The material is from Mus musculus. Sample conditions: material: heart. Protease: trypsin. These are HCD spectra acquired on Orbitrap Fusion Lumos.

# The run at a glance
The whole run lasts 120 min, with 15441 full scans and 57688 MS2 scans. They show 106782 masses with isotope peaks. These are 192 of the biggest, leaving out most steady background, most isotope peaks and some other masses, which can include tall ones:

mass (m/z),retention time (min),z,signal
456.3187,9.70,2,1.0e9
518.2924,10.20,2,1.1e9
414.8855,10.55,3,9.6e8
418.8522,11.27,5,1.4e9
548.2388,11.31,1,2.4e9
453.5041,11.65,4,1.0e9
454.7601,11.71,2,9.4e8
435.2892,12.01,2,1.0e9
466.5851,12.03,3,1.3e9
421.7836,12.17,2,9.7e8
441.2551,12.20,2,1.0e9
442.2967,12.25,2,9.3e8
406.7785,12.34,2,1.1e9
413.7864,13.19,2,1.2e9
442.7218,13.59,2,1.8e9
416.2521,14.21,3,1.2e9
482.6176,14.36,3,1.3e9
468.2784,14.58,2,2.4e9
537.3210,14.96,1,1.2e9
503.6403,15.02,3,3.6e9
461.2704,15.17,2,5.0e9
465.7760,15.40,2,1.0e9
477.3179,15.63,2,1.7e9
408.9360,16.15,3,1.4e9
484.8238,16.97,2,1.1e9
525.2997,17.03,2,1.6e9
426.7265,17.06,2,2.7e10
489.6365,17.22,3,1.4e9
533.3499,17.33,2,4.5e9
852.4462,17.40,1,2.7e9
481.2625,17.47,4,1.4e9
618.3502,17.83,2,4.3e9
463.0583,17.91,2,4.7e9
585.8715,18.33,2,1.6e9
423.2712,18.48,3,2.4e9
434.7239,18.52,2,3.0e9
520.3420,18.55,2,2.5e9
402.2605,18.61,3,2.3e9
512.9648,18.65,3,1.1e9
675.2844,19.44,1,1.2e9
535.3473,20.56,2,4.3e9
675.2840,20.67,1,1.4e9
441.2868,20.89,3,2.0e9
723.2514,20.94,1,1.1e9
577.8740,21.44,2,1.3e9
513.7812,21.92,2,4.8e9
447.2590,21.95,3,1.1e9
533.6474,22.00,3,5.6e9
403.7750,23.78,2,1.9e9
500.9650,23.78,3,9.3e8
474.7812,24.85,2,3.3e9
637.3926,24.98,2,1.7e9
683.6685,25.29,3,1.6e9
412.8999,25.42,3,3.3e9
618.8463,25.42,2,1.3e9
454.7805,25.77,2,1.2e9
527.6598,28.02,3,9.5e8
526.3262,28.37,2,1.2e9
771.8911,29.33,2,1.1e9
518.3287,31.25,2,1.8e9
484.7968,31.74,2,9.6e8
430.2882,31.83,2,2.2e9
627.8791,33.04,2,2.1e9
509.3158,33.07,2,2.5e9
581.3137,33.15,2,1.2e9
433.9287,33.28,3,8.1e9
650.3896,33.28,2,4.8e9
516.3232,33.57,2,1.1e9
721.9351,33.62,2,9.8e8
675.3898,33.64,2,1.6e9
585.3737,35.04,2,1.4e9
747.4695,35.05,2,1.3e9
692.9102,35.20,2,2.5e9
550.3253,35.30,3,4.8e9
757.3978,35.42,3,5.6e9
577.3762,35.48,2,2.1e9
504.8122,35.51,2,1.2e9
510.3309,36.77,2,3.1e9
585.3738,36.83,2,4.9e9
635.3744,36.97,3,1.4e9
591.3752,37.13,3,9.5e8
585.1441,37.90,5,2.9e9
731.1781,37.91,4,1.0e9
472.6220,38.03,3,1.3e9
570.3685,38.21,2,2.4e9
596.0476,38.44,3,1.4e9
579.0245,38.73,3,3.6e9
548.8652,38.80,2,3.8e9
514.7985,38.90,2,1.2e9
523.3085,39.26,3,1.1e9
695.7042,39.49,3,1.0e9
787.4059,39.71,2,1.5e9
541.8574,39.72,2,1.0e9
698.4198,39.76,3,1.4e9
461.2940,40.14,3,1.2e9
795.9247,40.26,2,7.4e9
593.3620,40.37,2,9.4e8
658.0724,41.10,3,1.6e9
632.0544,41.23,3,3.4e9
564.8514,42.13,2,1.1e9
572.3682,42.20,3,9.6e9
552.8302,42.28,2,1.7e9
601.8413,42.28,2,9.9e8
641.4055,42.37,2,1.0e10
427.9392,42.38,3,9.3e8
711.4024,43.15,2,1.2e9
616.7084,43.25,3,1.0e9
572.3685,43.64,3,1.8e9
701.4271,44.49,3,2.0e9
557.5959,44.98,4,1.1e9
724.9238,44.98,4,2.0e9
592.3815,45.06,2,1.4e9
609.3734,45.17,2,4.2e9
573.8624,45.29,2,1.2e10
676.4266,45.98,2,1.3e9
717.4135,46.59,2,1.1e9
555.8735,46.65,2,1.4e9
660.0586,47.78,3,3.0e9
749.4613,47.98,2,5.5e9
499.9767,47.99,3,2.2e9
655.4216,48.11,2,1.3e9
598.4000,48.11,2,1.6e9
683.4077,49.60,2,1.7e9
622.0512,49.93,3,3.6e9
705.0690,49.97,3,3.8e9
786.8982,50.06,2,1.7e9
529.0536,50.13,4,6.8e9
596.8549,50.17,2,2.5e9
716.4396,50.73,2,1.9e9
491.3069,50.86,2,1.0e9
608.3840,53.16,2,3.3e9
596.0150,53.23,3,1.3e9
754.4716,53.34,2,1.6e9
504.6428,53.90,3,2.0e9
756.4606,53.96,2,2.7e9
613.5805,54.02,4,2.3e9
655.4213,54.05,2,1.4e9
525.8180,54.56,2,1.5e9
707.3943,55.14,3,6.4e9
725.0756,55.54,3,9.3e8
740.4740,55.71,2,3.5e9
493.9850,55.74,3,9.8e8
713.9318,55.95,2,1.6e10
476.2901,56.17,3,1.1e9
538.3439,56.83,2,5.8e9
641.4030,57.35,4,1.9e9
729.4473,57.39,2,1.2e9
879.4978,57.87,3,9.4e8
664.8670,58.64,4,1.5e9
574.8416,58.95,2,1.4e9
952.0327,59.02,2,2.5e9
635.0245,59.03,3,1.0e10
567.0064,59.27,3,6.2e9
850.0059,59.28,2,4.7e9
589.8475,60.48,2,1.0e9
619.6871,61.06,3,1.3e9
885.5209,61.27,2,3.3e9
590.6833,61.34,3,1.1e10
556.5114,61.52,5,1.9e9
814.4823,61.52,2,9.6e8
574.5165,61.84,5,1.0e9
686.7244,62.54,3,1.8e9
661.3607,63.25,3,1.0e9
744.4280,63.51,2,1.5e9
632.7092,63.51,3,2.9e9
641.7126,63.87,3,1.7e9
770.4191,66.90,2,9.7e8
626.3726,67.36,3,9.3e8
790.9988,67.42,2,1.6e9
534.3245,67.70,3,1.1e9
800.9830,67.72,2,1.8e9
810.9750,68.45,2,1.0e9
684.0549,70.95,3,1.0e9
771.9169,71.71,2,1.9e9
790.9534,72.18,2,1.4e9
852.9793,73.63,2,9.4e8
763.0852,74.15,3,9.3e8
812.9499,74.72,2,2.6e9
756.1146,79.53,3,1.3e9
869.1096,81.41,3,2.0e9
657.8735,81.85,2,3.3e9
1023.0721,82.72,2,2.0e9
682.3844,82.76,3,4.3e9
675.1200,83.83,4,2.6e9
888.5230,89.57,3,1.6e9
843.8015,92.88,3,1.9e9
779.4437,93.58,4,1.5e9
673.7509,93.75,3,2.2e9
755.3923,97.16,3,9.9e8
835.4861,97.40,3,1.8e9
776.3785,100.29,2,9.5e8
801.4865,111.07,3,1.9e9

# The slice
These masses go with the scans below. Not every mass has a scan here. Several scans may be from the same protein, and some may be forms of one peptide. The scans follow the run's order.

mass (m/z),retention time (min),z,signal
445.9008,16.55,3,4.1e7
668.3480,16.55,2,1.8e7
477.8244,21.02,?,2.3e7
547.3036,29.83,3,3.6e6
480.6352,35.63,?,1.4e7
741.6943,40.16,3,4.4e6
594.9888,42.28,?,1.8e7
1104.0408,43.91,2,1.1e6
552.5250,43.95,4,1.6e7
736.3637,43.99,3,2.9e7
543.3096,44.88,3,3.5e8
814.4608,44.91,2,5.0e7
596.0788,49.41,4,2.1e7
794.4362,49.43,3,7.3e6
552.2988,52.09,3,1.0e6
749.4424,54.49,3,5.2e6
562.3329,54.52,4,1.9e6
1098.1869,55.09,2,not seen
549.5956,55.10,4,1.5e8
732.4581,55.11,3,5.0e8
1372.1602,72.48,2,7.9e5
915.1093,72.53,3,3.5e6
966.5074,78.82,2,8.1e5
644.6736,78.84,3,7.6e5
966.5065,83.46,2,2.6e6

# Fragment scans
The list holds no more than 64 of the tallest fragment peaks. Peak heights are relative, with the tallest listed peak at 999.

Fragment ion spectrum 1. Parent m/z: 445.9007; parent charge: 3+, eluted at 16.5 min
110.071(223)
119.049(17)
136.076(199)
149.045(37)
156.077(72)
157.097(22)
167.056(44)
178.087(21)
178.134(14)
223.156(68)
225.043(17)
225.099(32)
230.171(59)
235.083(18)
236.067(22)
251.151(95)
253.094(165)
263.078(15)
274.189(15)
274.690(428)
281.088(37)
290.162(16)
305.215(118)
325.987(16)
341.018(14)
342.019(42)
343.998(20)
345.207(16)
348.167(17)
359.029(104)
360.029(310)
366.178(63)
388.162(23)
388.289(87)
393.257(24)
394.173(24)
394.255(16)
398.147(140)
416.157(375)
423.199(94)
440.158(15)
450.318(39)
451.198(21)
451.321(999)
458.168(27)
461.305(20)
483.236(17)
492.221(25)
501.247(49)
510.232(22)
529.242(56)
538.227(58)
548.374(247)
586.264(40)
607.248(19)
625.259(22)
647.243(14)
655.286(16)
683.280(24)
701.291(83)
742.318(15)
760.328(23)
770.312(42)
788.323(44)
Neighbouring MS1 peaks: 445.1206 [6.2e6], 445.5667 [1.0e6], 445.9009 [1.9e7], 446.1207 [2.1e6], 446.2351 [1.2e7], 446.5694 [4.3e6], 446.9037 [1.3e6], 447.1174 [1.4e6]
Explained peaks:
mz,ion
451.321,y1
274.690,y2^2+
416.157,b3
548.374,y2
110.071,imm(H)
136.076,imm(Y)
253.094,int(DH)
398.147,b3-H2O
305.215,intact tag
251.151,int(HL)
423.199,int(DHLG)
701.291,b6
223.156,int(HL-CO)
366.178,int(DHL)
529.242,b4
501.247,a4
788.323,b7
770.312,b7-H2O
586.264,b5
225.099,int(DH-CO)
683.280,b6-H2O
760.328,a7
388.162,a3
Best hit: YDHLGDSPK[TMTpro]
Certainty: 99%

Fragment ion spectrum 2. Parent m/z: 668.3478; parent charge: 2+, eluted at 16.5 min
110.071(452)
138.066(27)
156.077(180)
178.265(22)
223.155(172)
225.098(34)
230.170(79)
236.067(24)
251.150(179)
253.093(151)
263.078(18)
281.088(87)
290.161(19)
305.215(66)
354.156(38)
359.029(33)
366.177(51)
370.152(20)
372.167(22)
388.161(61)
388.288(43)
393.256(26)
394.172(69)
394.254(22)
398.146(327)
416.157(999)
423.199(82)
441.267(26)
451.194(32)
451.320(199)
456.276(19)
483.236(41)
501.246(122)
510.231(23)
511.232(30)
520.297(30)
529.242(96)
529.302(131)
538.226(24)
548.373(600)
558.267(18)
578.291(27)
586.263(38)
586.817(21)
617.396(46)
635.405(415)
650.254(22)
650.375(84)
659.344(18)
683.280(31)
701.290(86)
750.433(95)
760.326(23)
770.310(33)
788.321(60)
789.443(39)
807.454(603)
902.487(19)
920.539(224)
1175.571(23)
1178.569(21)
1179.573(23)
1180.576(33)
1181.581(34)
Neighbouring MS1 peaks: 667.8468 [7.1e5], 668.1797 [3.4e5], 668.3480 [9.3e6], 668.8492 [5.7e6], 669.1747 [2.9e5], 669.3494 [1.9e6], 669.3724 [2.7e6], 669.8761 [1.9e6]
The same neutral mass as scan 1, in a different charge state and at about the same time. Shared peaks include scan 1's b3, b4, b5, b6, b7, y1 and y2.
Explained peaks:
mz,ion
416.157,b3
807.454,y5
548.373,y2
110.071,imm(H)
635.405,y3
398.146,b3-H2O
920.539,y6
451.320,y1
251.150,int(HL)
223.155,int(HL-CO)
253.093,int(DH)
529.302,y7^2+
501.246,a4
529.242,b4
750.433,y4
701.290,b6
423.199,int(DHLG)
305.215,intact tag
388.161,a3
788.321,b7
366.177,int(DHL)
617.396,y3-H2O
789.443,y5-H2O
586.263,b5
225.098,int(DH-CO)
770.310,b7-H2O
683.280,b6-H2O
520.297,y7-H2O^2+
511.232,b4-H2O
760.326,a7
586.817,y8^2+
659.344,p-H2O^2+
558.267,a5
Best hit: YDHLGDSPK[TMTpro]
Certainty: 99%

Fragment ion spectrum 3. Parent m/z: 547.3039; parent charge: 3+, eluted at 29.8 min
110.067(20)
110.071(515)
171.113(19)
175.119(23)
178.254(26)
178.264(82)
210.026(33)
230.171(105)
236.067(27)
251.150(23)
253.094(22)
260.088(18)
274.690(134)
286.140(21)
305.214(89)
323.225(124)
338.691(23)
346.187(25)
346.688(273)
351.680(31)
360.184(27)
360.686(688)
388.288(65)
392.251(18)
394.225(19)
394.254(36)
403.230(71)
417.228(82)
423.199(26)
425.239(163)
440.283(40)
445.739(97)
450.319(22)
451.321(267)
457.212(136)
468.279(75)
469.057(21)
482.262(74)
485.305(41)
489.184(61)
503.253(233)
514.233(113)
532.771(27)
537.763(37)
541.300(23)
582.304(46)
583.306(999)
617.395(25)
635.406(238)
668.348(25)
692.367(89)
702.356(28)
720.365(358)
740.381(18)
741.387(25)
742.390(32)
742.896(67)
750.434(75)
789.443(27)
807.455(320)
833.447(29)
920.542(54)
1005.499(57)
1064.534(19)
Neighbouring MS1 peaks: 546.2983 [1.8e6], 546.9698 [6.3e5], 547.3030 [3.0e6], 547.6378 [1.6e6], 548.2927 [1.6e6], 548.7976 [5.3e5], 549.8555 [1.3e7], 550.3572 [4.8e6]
Against scan 2, the neutral mass is about 304.21 Da heavier. The peaks in common include scan 2's y1, y3, y4, y5 and y6. Shifted by that mass: that scan's b3 to 720.365, b4 to 833.447, b6 to 1005.499.
Explained peaks:
mz,ion
583.306,b2
360.686,b3^2+
110.071,imm(H)
720.365,b3
807.455,y5
451.321,y1
635.406,y3
503.253,b6^2+
274.690,y2^2+
445.739,b5^2+
692.367,a3
305.214,intact tag
417.228,b4^2+
468.279,b1
750.434,y4
1005.499,b6
920.542,y6
440.283,a1
537.763,b7-H2O^2+
351.680,b3-H2O^2+
833.447,b4
702.356,b3-H2O
789.443,y5-H2O
423.199,int(DHLG)
617.395,y3-H2O
251.150,int(HL)
541.300,p-H2O^3+
253.094,int(DH)
286.140,int(LGD)
171.113,int(LG)
260.088,int(GDS)
Best hit: [TMTpro]-YDHLGDSPK[TMTpro]
Certainty: 99%

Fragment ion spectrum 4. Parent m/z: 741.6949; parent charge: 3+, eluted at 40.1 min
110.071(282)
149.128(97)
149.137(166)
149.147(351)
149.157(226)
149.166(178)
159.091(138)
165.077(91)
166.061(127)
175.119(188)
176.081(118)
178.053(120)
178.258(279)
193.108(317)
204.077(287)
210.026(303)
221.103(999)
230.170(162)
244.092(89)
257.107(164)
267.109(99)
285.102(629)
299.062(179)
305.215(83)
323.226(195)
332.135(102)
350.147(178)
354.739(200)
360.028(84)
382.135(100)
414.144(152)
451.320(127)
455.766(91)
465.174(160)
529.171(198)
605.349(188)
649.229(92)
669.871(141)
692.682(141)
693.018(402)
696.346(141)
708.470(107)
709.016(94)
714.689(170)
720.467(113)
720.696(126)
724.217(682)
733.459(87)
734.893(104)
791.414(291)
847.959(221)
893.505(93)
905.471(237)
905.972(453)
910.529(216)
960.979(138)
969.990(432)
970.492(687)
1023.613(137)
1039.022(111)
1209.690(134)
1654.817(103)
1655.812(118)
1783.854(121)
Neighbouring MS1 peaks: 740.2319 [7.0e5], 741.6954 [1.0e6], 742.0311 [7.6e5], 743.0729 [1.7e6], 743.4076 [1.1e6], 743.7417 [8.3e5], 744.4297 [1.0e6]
Explained peaks:
mz,ion
221.103,b2-CH4SO
970.492,y13^2+ 13C
285.102,b2
905.972,y12^2+ 13C
969.990,y13^2+
791.414,y10^2+
110.071,imm(H)
905.471,y12^2+
847.959,y11^2+
910.529,y5
354.739,y3^2+
529.171,b4
605.349,y7^2+
175.119,y1
350.147,b3-CH4SO
257.107,a2
465.174,b4-CH4SO
414.144,b3
692.682,y14^3+
669.871,y8^2+
159.091,imm(W)
960.979,y13-H2O^2+
1023.613,y6
1209.690,y7
708.470,y3
382.135,int(HED)
893.505,y5-NH3
455.766,y5^2+
305.215,intact tag
Best hit: M[Oxidation]HEDINEEWISDK[TMTpro]TR
Certainty: 75%
Other candidates: MH[Oxidation]EDINEEWISDK[TMTpro]TR - 25%
Too few site-determining ions to place the modification firmly.

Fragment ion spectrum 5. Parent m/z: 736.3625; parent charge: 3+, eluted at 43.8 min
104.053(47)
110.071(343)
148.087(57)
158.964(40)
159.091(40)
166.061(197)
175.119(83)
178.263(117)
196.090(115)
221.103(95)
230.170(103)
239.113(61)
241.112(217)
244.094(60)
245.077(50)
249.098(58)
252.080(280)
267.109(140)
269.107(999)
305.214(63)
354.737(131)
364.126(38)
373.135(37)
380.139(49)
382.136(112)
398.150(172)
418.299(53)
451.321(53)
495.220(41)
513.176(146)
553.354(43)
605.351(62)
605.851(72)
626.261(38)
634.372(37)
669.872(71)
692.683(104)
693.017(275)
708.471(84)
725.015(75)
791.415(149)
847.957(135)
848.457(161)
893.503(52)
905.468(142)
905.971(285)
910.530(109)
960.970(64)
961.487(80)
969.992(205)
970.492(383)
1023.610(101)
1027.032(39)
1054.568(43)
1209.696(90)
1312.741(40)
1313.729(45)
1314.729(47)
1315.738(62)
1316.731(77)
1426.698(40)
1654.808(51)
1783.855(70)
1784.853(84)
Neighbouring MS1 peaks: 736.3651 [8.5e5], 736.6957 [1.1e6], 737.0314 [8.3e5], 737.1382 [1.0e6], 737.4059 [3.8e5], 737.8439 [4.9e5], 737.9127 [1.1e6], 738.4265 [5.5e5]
Explained peaks:
mz,ion
269.107,b2
970.492,y13^2+ 13C
110.071,imm(H)
905.971,y12^2+ 13C
241.112,a2
969.992,y13^2+
398.150,b3
848.457,y11^2+ 13C
791.415,y10^2+
513.176,b4
905.468,y12^2+
267.109,int(HE)
847.957,y11^2+
354.737,y3^2+
382.136,int(HED)
910.530,y5
692.683,y14^3+
1023.610,y6
1209.696,y7
708.471,y3
175.119,y1
961.487,y13-NH3^2+
605.851,y7^2+ 13C
669.872,y8^2+
305.214,intact tag
605.351,y7^2+
239.113,int(HE-CO)
244.094,int(NE)
249.098,int(HE-H2O)
893.503,y5-NH3
245.077,int(ED)
380.139,b3-H2O
104.053,imm(M)
495.220,int(HEDI)
159.091,imm(W)
364.126,int(HED-H2O)
626.261,b5
373.135,int(NEE)
Best hit: MHEDINEEWISDK[TMTpro]TR
Certainty: 99%

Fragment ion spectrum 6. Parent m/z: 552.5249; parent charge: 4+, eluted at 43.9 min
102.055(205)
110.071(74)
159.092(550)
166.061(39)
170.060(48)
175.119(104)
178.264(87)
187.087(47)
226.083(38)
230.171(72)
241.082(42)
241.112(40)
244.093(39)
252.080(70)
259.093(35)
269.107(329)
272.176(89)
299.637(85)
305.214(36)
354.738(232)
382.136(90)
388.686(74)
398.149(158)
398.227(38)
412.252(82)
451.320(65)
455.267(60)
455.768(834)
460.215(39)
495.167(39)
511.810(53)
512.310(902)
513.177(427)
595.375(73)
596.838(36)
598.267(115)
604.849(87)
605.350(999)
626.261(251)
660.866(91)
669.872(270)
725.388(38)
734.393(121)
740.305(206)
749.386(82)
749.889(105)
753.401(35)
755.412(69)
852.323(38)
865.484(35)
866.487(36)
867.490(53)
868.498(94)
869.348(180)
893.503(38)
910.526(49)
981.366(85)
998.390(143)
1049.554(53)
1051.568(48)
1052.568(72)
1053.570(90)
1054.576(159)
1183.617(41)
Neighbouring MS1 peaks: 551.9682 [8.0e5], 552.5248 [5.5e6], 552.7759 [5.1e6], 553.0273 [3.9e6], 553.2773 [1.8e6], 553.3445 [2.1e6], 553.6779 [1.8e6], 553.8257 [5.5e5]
Same neutral mass as scan 5, in a different charge state and at about the same time. The peaks in common include that scan's b3, b4, b5, y1, y3^2+, y5, y7^2+ and y8^2+.
Explained peaks:
mz,ion
605.350,y7^2+
512.310,y6^2+
455.768,y5^2+
159.092,imm(W)
513.177,b4
269.107,b2
669.872,y8^2+
626.261,b5
354.738,y3^2+
740.305,b6
102.055,imm(E)
869.348,b7
398.149,b3
998.390,b8
734.393,y9^2+
598.267,a5
175.119,y1
660.866,y8-H2O^2+
382.136,int(HED)
981.366,b8-NH3
412.252,y4^2+
110.071,imm(H)
910.526,y5
241.082,int(EE-H2O)
241.112,a2
495.167,b4-H2O
244.093,int(NE)
725.388,y9-H2O^2+
852.323,b7-NH3
226.083,int(NE-H2O)
893.503,y5-NH3
305.214,intact tag
596.838,y7-NH3^2+
259.093,int(EE)
Best hit: MHEDINEEWISDK[TMTpro]TR
Certainty: 99%

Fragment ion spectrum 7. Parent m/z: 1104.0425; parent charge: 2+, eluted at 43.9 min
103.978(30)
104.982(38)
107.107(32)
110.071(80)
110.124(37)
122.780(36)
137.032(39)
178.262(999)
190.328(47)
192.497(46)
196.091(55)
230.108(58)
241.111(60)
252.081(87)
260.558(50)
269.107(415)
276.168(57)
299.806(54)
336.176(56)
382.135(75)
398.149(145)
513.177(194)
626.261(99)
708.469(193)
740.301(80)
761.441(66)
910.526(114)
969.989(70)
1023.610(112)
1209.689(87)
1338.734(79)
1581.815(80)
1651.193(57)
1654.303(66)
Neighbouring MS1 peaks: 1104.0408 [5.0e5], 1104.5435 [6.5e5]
Same neutral mass as scan 6, at another charge and at about the same time. Shared peaks include that scan's b2, b3, b4, b5, b6 and y5.
Explained peaks:
mz,ion
269.107,b2
513.177,b4
708.469,y3
398.149,b3
910.526,y5
1023.610,y6
626.261,b5
1209.689,y7
1581.815,y10
740.301,b6
110.071,imm(H)
1338.734,y8
382.135,int(HED)
969.989,y13^2+
241.111,a2
276.168,y2
Best hit: MHEDINEEWISDK[TMTpro]TR
Certainty: 99%

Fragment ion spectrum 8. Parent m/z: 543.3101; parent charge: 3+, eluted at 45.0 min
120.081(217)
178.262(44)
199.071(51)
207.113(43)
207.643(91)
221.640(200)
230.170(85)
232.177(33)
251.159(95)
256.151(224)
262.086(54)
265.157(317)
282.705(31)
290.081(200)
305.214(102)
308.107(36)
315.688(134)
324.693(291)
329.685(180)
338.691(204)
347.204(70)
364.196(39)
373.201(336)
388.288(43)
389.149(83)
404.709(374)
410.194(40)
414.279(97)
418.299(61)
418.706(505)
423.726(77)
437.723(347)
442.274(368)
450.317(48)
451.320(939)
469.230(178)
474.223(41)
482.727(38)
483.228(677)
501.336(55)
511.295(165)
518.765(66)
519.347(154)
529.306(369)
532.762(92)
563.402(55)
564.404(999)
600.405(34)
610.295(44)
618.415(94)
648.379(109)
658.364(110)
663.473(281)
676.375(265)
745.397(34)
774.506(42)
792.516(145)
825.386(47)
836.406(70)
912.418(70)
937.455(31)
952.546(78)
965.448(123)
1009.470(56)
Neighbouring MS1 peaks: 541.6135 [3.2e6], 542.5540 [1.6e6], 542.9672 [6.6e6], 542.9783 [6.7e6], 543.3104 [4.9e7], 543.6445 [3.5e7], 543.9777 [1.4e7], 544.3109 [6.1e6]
Explained peaks:
mz,ion
564.404,y2
451.320,y1
483.228,b5^2+
418.706,b4^2+
529.306,b2
442.274,b1
265.157,b2^2+
663.473,y3
676.375,b3
256.151,b2-H2O^2+
120.081,imm(F)
338.691,b3^2+
221.640,b1^2+
290.081,int(C[Carbamidomethyl]E)
329.685,b3-H2O^2+
511.295,b2-H2O
792.516,y4
965.448,b5
658.364,b3-H2O
648.379,a3
305.214,intact tag
414.279,a1
532.762,b6^2+
389.149,int(C[Carbamidomethyl]EV)
952.546,y5
836.406,b4
262.086,int(C[Carbamidomethyl]E-CO)
774.506,y4-H2O
474.223,b5-H2O^2+
308.107,int(FC[Carbamidomethyl])
282.705,y2^2+
937.455,a5
Best hit: [TMTpro]-HSFC[Carbamidomethyl]EVLK[TMTpro]
Certainty: 99%
Likely co-fragmented peptide: [TMTpro]-LTVPSSQNSSFR [z=3] - b2 519.347, y5 610.295, b3 618.415, y7 825.386, y8 912.418, y9 1009.470

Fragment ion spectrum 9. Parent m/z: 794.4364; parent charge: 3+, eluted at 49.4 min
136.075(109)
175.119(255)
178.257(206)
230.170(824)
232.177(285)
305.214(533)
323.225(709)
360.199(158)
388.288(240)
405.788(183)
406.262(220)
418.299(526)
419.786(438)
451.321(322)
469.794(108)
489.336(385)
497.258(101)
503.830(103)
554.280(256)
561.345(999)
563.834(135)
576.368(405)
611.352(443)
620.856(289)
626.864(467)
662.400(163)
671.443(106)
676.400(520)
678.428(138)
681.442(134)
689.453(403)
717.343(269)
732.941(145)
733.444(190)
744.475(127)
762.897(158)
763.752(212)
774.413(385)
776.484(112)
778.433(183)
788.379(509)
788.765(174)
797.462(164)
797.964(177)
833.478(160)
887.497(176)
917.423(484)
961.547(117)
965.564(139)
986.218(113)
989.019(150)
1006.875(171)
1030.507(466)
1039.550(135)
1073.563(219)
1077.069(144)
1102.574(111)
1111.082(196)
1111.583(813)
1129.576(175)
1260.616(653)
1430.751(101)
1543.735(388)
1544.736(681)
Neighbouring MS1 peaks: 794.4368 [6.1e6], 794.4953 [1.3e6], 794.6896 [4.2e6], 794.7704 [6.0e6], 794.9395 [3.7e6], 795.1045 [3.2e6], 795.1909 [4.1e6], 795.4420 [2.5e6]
Explained peaks:
mz,ion
561.345,b5^2+
1544.736,y14 13C
1260.616,y11
305.214,intact tag
676.400,b7^2+
788.379,y7
917.423,y8
626.864,b6^2+
1030.507,y9
419.786,b2^2+
1543.735,y14
717.343,y6
554.280,y5
175.119,y1
406.262,b1
733.444,b8^2+ 13C
797.964,b9^2+ 13C
1129.576,y10
788.765,p-NH3^3+
797.462,b9^2+
360.199,y3
732.941,b8^2+
136.075,imm(Y)
503.830,b4^2+
497.258,y4
Best hit: [TMTpro]-TK[TMTpro]PADMVIEAYGHGQR
Certainty: 99%

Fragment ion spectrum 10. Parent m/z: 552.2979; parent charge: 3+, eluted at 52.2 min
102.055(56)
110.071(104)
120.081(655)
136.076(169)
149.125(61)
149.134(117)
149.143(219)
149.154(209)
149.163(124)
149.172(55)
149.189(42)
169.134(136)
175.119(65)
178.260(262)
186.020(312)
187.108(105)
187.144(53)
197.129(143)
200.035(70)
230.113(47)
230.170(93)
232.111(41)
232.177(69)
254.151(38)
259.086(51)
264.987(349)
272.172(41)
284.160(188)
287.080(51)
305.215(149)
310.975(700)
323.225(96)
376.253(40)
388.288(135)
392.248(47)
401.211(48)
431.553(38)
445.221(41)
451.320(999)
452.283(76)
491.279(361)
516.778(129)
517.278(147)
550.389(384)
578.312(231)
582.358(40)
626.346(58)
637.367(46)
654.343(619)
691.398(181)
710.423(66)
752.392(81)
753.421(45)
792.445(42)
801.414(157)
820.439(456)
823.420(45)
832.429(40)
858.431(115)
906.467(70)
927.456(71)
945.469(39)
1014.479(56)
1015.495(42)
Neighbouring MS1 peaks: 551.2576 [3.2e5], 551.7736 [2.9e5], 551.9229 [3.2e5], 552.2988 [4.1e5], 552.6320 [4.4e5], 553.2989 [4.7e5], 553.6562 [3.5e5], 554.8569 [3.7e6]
Explained peaks:
mz,ion
451.320,y1
120.081,imm(F)
654.343,b3
550.389,y2
491.279,b2
136.076,imm(Y)
801.414,b4
305.215,intact tag
858.431,b5
927.456,b6-H2O
710.423,y3
626.346,a3
376.253,b1
945.469,b6
Best hit: [TMTpro]-ADYFGSC[Carbamidomethyl]VK[TMTpro]
Certainty: 99%

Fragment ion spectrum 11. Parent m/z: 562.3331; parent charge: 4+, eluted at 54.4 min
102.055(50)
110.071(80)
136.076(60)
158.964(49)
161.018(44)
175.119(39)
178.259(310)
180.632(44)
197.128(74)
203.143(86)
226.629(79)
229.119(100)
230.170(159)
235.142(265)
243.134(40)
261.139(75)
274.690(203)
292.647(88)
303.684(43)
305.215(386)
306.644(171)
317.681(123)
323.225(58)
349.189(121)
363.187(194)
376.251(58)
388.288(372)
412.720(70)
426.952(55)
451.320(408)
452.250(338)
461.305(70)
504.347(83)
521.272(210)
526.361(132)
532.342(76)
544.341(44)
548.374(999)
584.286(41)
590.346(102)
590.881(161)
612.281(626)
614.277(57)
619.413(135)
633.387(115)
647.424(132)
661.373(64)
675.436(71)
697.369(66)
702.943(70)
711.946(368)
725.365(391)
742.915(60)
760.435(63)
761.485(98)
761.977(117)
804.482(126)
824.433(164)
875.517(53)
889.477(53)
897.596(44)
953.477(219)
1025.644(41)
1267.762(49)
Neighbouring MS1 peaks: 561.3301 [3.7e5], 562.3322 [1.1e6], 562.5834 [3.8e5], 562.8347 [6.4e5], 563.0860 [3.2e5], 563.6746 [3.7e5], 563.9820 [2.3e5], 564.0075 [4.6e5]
Explained peaks:
mz,ion
548.374,y2
612.281,b2
451.320,y1
725.365,b3
305.215,intact tag
711.946,y7^2+
452.250,b1
953.477,b5
274.690,y2^2+
824.433,b4
590.881,y5^2+
619.413,y3
526.361,y4^2+
647.424,y6^2+
804.482,int(EIEK[TMTpro])
633.387,int(EK[TMTpro]A)
229.119,int(VE)
761.485,y8^2+
504.347,int(K[TMTpro]A)
675.436,int(IEK[TMTpro])
702.943,y7-H2O^2+
697.369,a3
760.435,b4-CH4SO
889.477,b5-CH4SO
102.055,imm(E)
584.286,a2
243.134,int(EI)
Best hit: [TMTpro]-M[Oxidation]C[Carbamidomethyl]LVEIEK[TMTpro]APK[TMTpro]
Certainty: 99%

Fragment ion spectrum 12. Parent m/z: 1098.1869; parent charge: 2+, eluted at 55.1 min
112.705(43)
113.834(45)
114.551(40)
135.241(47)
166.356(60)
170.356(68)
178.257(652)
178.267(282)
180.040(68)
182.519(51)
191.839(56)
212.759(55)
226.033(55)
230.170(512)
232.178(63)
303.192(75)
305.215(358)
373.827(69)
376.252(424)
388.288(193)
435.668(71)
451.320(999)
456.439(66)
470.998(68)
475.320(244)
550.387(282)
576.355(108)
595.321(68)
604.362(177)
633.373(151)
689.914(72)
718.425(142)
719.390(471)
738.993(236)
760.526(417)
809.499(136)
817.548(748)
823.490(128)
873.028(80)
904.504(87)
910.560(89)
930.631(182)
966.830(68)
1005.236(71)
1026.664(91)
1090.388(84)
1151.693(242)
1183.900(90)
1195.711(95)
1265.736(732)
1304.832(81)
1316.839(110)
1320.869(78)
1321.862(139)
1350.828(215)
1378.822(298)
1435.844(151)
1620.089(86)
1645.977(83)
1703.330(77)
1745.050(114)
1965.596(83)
Explained peaks:
mz,ion
451.320,y1
817.548,y5
1265.736,b6
719.390,b4
376.252,b1
760.526,y4
305.215,intact tag
1378.822,b7
550.387,y2
475.320,b2
1151.693,b5
738.993,y8^2+
1350.828,a7
930.631,y6
604.362,b3
633.373,b6^2+
1435.844,b8
718.425,b8^2+
823.490,b10^2+
1745.050,b11
910.560,y11^2+
1645.977,b10
873.028,b11^2+
689.914,b7^2+
Best hit: [TMTpro]-AVEDK[TMTpro]NIGPLVK[TMTpro]
Certainty: 99%

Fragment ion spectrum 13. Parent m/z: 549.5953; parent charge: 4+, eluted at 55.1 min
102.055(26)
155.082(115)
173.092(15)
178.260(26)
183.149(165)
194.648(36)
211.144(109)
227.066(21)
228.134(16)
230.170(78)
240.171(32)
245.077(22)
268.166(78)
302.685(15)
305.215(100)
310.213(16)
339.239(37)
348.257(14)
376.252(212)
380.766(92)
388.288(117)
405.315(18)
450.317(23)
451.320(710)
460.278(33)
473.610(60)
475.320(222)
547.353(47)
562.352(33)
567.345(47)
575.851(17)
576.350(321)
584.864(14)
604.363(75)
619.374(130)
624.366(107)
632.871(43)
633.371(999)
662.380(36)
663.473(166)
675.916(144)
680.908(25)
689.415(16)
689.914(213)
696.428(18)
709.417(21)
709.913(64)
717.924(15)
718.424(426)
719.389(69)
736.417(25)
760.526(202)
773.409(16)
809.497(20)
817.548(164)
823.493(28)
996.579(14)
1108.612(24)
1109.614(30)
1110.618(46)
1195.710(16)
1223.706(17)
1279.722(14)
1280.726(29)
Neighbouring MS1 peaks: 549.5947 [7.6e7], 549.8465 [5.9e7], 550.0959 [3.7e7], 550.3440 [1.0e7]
The same neutral mass as scan 12, in a different charge state and at about the same time. Recurring here: scan 12's b4, b6^2+, b7^2+, b8^2+, b10^2+, y1, y4 and y5.
Explained peaks:
mz,ion
633.371,b6^2+
451.320,y1
718.424,b8^2+
576.350,b5^2+
475.320,b2
689.914,b7^2+
376.252,b1
760.526,y4
663.473,y3
183.149,int(PL-CO)
817.548,y5
155.082,int(GP)
211.144,int(PL)
624.366,b6-H2O^2+
305.215,intact tag
380.766,y4^2+
268.166,int(IGP)
604.363,b3
719.389,b4
709.913,b8-NH3^2+
547.353,int(K[TMTpro]N)
567.345,b5-H2O^2+
662.380,int(DK[TMTpro]N)
823.493,b10^2+
102.055,imm(E)
680.908,b7-H2O^2+
245.077,int(ED)
227.066,int(ED-H2O)
709.417,b8-H2O^2+
310.213,int(PLV)
228.134,int(NI)
348.257,a1
Best hit: [TMTpro]-AVEDK[TMTpro]NIGPLVK[TMTpro]
Certainty: 99%

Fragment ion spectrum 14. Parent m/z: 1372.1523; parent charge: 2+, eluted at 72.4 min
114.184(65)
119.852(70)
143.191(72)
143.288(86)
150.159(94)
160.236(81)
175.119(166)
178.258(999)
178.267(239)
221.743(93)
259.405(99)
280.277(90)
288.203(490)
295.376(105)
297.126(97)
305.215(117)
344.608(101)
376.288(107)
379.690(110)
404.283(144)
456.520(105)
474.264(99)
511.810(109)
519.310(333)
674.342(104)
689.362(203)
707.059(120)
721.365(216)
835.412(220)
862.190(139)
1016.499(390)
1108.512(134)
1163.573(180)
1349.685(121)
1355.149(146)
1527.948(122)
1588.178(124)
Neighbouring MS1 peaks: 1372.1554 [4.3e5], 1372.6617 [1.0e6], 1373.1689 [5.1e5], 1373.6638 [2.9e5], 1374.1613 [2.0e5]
Explained peaks:
mz,ion
288.203,y2
1016.499,y10
519.310,b2
835.412,b5
721.365,b4
689.362,y7
1163.573,y11
175.119,y1
404.283,b1
305.215,intact tag
376.288,a1
Best hit: [TMTpro]-VDSDNLC[Carbamidomethyl]TEEIFPTEGAGTDLR
Certainty: 90%

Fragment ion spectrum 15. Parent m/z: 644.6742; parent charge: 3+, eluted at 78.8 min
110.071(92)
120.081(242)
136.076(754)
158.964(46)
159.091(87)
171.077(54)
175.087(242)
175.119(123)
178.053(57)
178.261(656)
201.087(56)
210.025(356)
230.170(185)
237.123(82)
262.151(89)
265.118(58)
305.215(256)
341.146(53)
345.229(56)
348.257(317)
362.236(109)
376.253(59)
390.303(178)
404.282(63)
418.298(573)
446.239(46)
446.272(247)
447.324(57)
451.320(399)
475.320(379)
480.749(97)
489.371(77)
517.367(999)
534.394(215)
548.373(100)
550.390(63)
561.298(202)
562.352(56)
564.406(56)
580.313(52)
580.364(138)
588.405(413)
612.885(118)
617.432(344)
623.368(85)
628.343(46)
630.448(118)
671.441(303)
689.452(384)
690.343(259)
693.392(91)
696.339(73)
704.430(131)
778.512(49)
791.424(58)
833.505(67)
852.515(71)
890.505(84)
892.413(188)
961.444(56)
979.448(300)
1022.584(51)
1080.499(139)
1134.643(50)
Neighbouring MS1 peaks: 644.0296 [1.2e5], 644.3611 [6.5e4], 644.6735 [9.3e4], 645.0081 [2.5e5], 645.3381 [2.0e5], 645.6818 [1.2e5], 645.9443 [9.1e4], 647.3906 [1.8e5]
Explained peaks:
mz,ion
136.076,imm(Y)
588.405,b3
689.452,b4
475.320,b2
671.441,b4-H2O
979.448,y8
690.343,y6
305.215,intact tag
446.272,y4
561.298,y5
892.413,y7
1080.499,y9
175.119,y1
362.236,b1
262.151,y2
159.091,imm(W)
852.515,b5
447.324,a2
961.444,y8-H2O
1022.584,b7-H2O
Best hit: [TMTpro]-GLLTYTSW[Oxidation]EDALSR
Certainty: 90%

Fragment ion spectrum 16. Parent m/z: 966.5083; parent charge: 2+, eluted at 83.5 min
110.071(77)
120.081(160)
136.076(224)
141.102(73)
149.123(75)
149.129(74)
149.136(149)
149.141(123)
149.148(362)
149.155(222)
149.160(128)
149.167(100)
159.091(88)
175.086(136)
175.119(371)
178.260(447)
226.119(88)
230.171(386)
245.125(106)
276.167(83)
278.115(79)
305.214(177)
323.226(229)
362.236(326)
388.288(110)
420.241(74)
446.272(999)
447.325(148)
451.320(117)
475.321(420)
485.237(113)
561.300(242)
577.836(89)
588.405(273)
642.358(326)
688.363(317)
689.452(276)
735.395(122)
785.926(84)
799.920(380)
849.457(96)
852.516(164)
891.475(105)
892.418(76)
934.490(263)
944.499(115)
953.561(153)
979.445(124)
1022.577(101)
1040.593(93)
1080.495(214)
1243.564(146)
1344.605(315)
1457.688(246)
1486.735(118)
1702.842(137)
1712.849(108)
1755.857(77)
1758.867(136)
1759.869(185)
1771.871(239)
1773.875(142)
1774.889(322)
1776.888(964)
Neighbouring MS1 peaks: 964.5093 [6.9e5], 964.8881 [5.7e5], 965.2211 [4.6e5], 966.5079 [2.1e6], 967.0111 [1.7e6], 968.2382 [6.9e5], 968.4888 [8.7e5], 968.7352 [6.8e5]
Same neutral mass as scan 15, in a different charge state, but 5 min later. The peaks in common include scan 15's b4, b5, y1, y4, y5, y7, y8 and y9.
Explained peaks:
mz,ion
446.272,y4
475.321,b2
175.119,y1
362.236,b1
1344.605,y11
689.452,b4
588.405,b3
1457.688,y12
561.300,y5
136.076,imm(Y)
1080.495,y9
305.214,intact tag
852.516,b5
953.561,b6
447.325,a2
1243.564,y10
979.445,y8
1486.735,b10
245.125,y2-NH3
1022.577,b7-H2O
1040.593,b7
159.091,imm(W)
892.418,y7
Best hit: [TMTpro]-GLLTYTSW[Oxidation]EDALSR
Certainty: 75%

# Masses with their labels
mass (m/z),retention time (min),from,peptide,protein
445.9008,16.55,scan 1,YDHLGDSPK[TMTpro],Ndufs1
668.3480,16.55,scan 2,YDHLGDSPK[TMTpro],Ndufs1
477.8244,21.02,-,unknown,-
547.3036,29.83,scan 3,[TMTpro]-YDHLGDSPK[TMTpro],Ndufs1
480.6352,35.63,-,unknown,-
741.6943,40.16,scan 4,M[Oxidation]HEDINEEWISDK[TMTpro]TR (site uncertain),Ndufs1
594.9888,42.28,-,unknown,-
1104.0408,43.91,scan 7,MHEDINEEWISDK[TMTpro]TR,Ndufs1
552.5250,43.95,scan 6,MHEDINEEWISDK[TMTpro]TR,Ndufs1
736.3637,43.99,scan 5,MHEDINEEWISDK[TMTpro]TR,Ndufs1
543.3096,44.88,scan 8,[TMTpro]-HSFC[Carbamidomethyl]EVLK[TMTpro],Ndufs1
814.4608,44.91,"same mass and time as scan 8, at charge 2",[TMTpro]-HSFC[Carbamidomethyl]EVLK[TMTpro],Ndufs1
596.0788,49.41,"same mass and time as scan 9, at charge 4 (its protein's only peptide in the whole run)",[TMTpro]-TK[TMTpro]PADMVIEAYGHGQR,Plpbp (rests on one peptide)
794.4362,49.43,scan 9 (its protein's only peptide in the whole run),[TMTpro]-TK[TMTpro]PADMVIEAYGHGQR,Plpbp (rests on one peptide)
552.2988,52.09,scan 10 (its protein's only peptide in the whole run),[TMTpro]-ADYFGSC[Carbamidomethyl]VK[TMTpro],Limd1 (rests on one peptide)
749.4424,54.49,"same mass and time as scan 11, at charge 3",[TMTpro]-M[Oxidation]C[Carbamidomethyl]LVEIEK[TMTpro]APK[TMTpro],Ndufs1
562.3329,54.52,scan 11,[TMTpro]-M[Oxidation]C[Carbamidomethyl]LVEIEK[TMTpro]APK[TMTpro],Ndufs1
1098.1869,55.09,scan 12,[TMTpro]-AVEDK[TMTpro]NIGPLVK[TMTpro],Ndufs1
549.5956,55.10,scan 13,[TMTpro]-AVEDK[TMTpro]NIGPLVK[TMTpro],Ndufs1
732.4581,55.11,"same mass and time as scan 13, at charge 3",[TMTpro]-AVEDK[TMTpro]NIGPLVK[TMTpro],Ndufs1
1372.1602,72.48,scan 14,[TMTpro]-VDSDNLC[Carbamidomethyl]TEEIFPTEGAGTDLR,Ndufs1
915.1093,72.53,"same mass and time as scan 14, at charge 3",[TMTpro]-VDSDNLC[Carbamidomethyl]TEEIFPTEGAGTDLR,Ndufs1
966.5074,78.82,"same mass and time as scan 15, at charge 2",[TMTpro]-GLLTYTSW[Oxidation]EDALSR,Ndufs1
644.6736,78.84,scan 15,[TMTpro]-GLLTYTSW[Oxidation]EDALSR,Ndufs1
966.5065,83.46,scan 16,[TMTpro]-GLLTYTSW[Oxidation]EDALSR (uncertain),"Ndufs1, if the peptide is right"

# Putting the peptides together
- Scans 1, 2, 3, 4, 5, 6, 7, 8, 11, 12, 13, 14 and 15: 7 peptides of NADH-ubiquinone oxidoreductase 75 kDa subunit, mitochondrial (Ndufs1, Q91VD9). These scans cover residues 77-87, 159-170, 277-291, 312-325, 361-382, 442-450 and 460-467 of its 727 residues. Scan 16 may belong here too.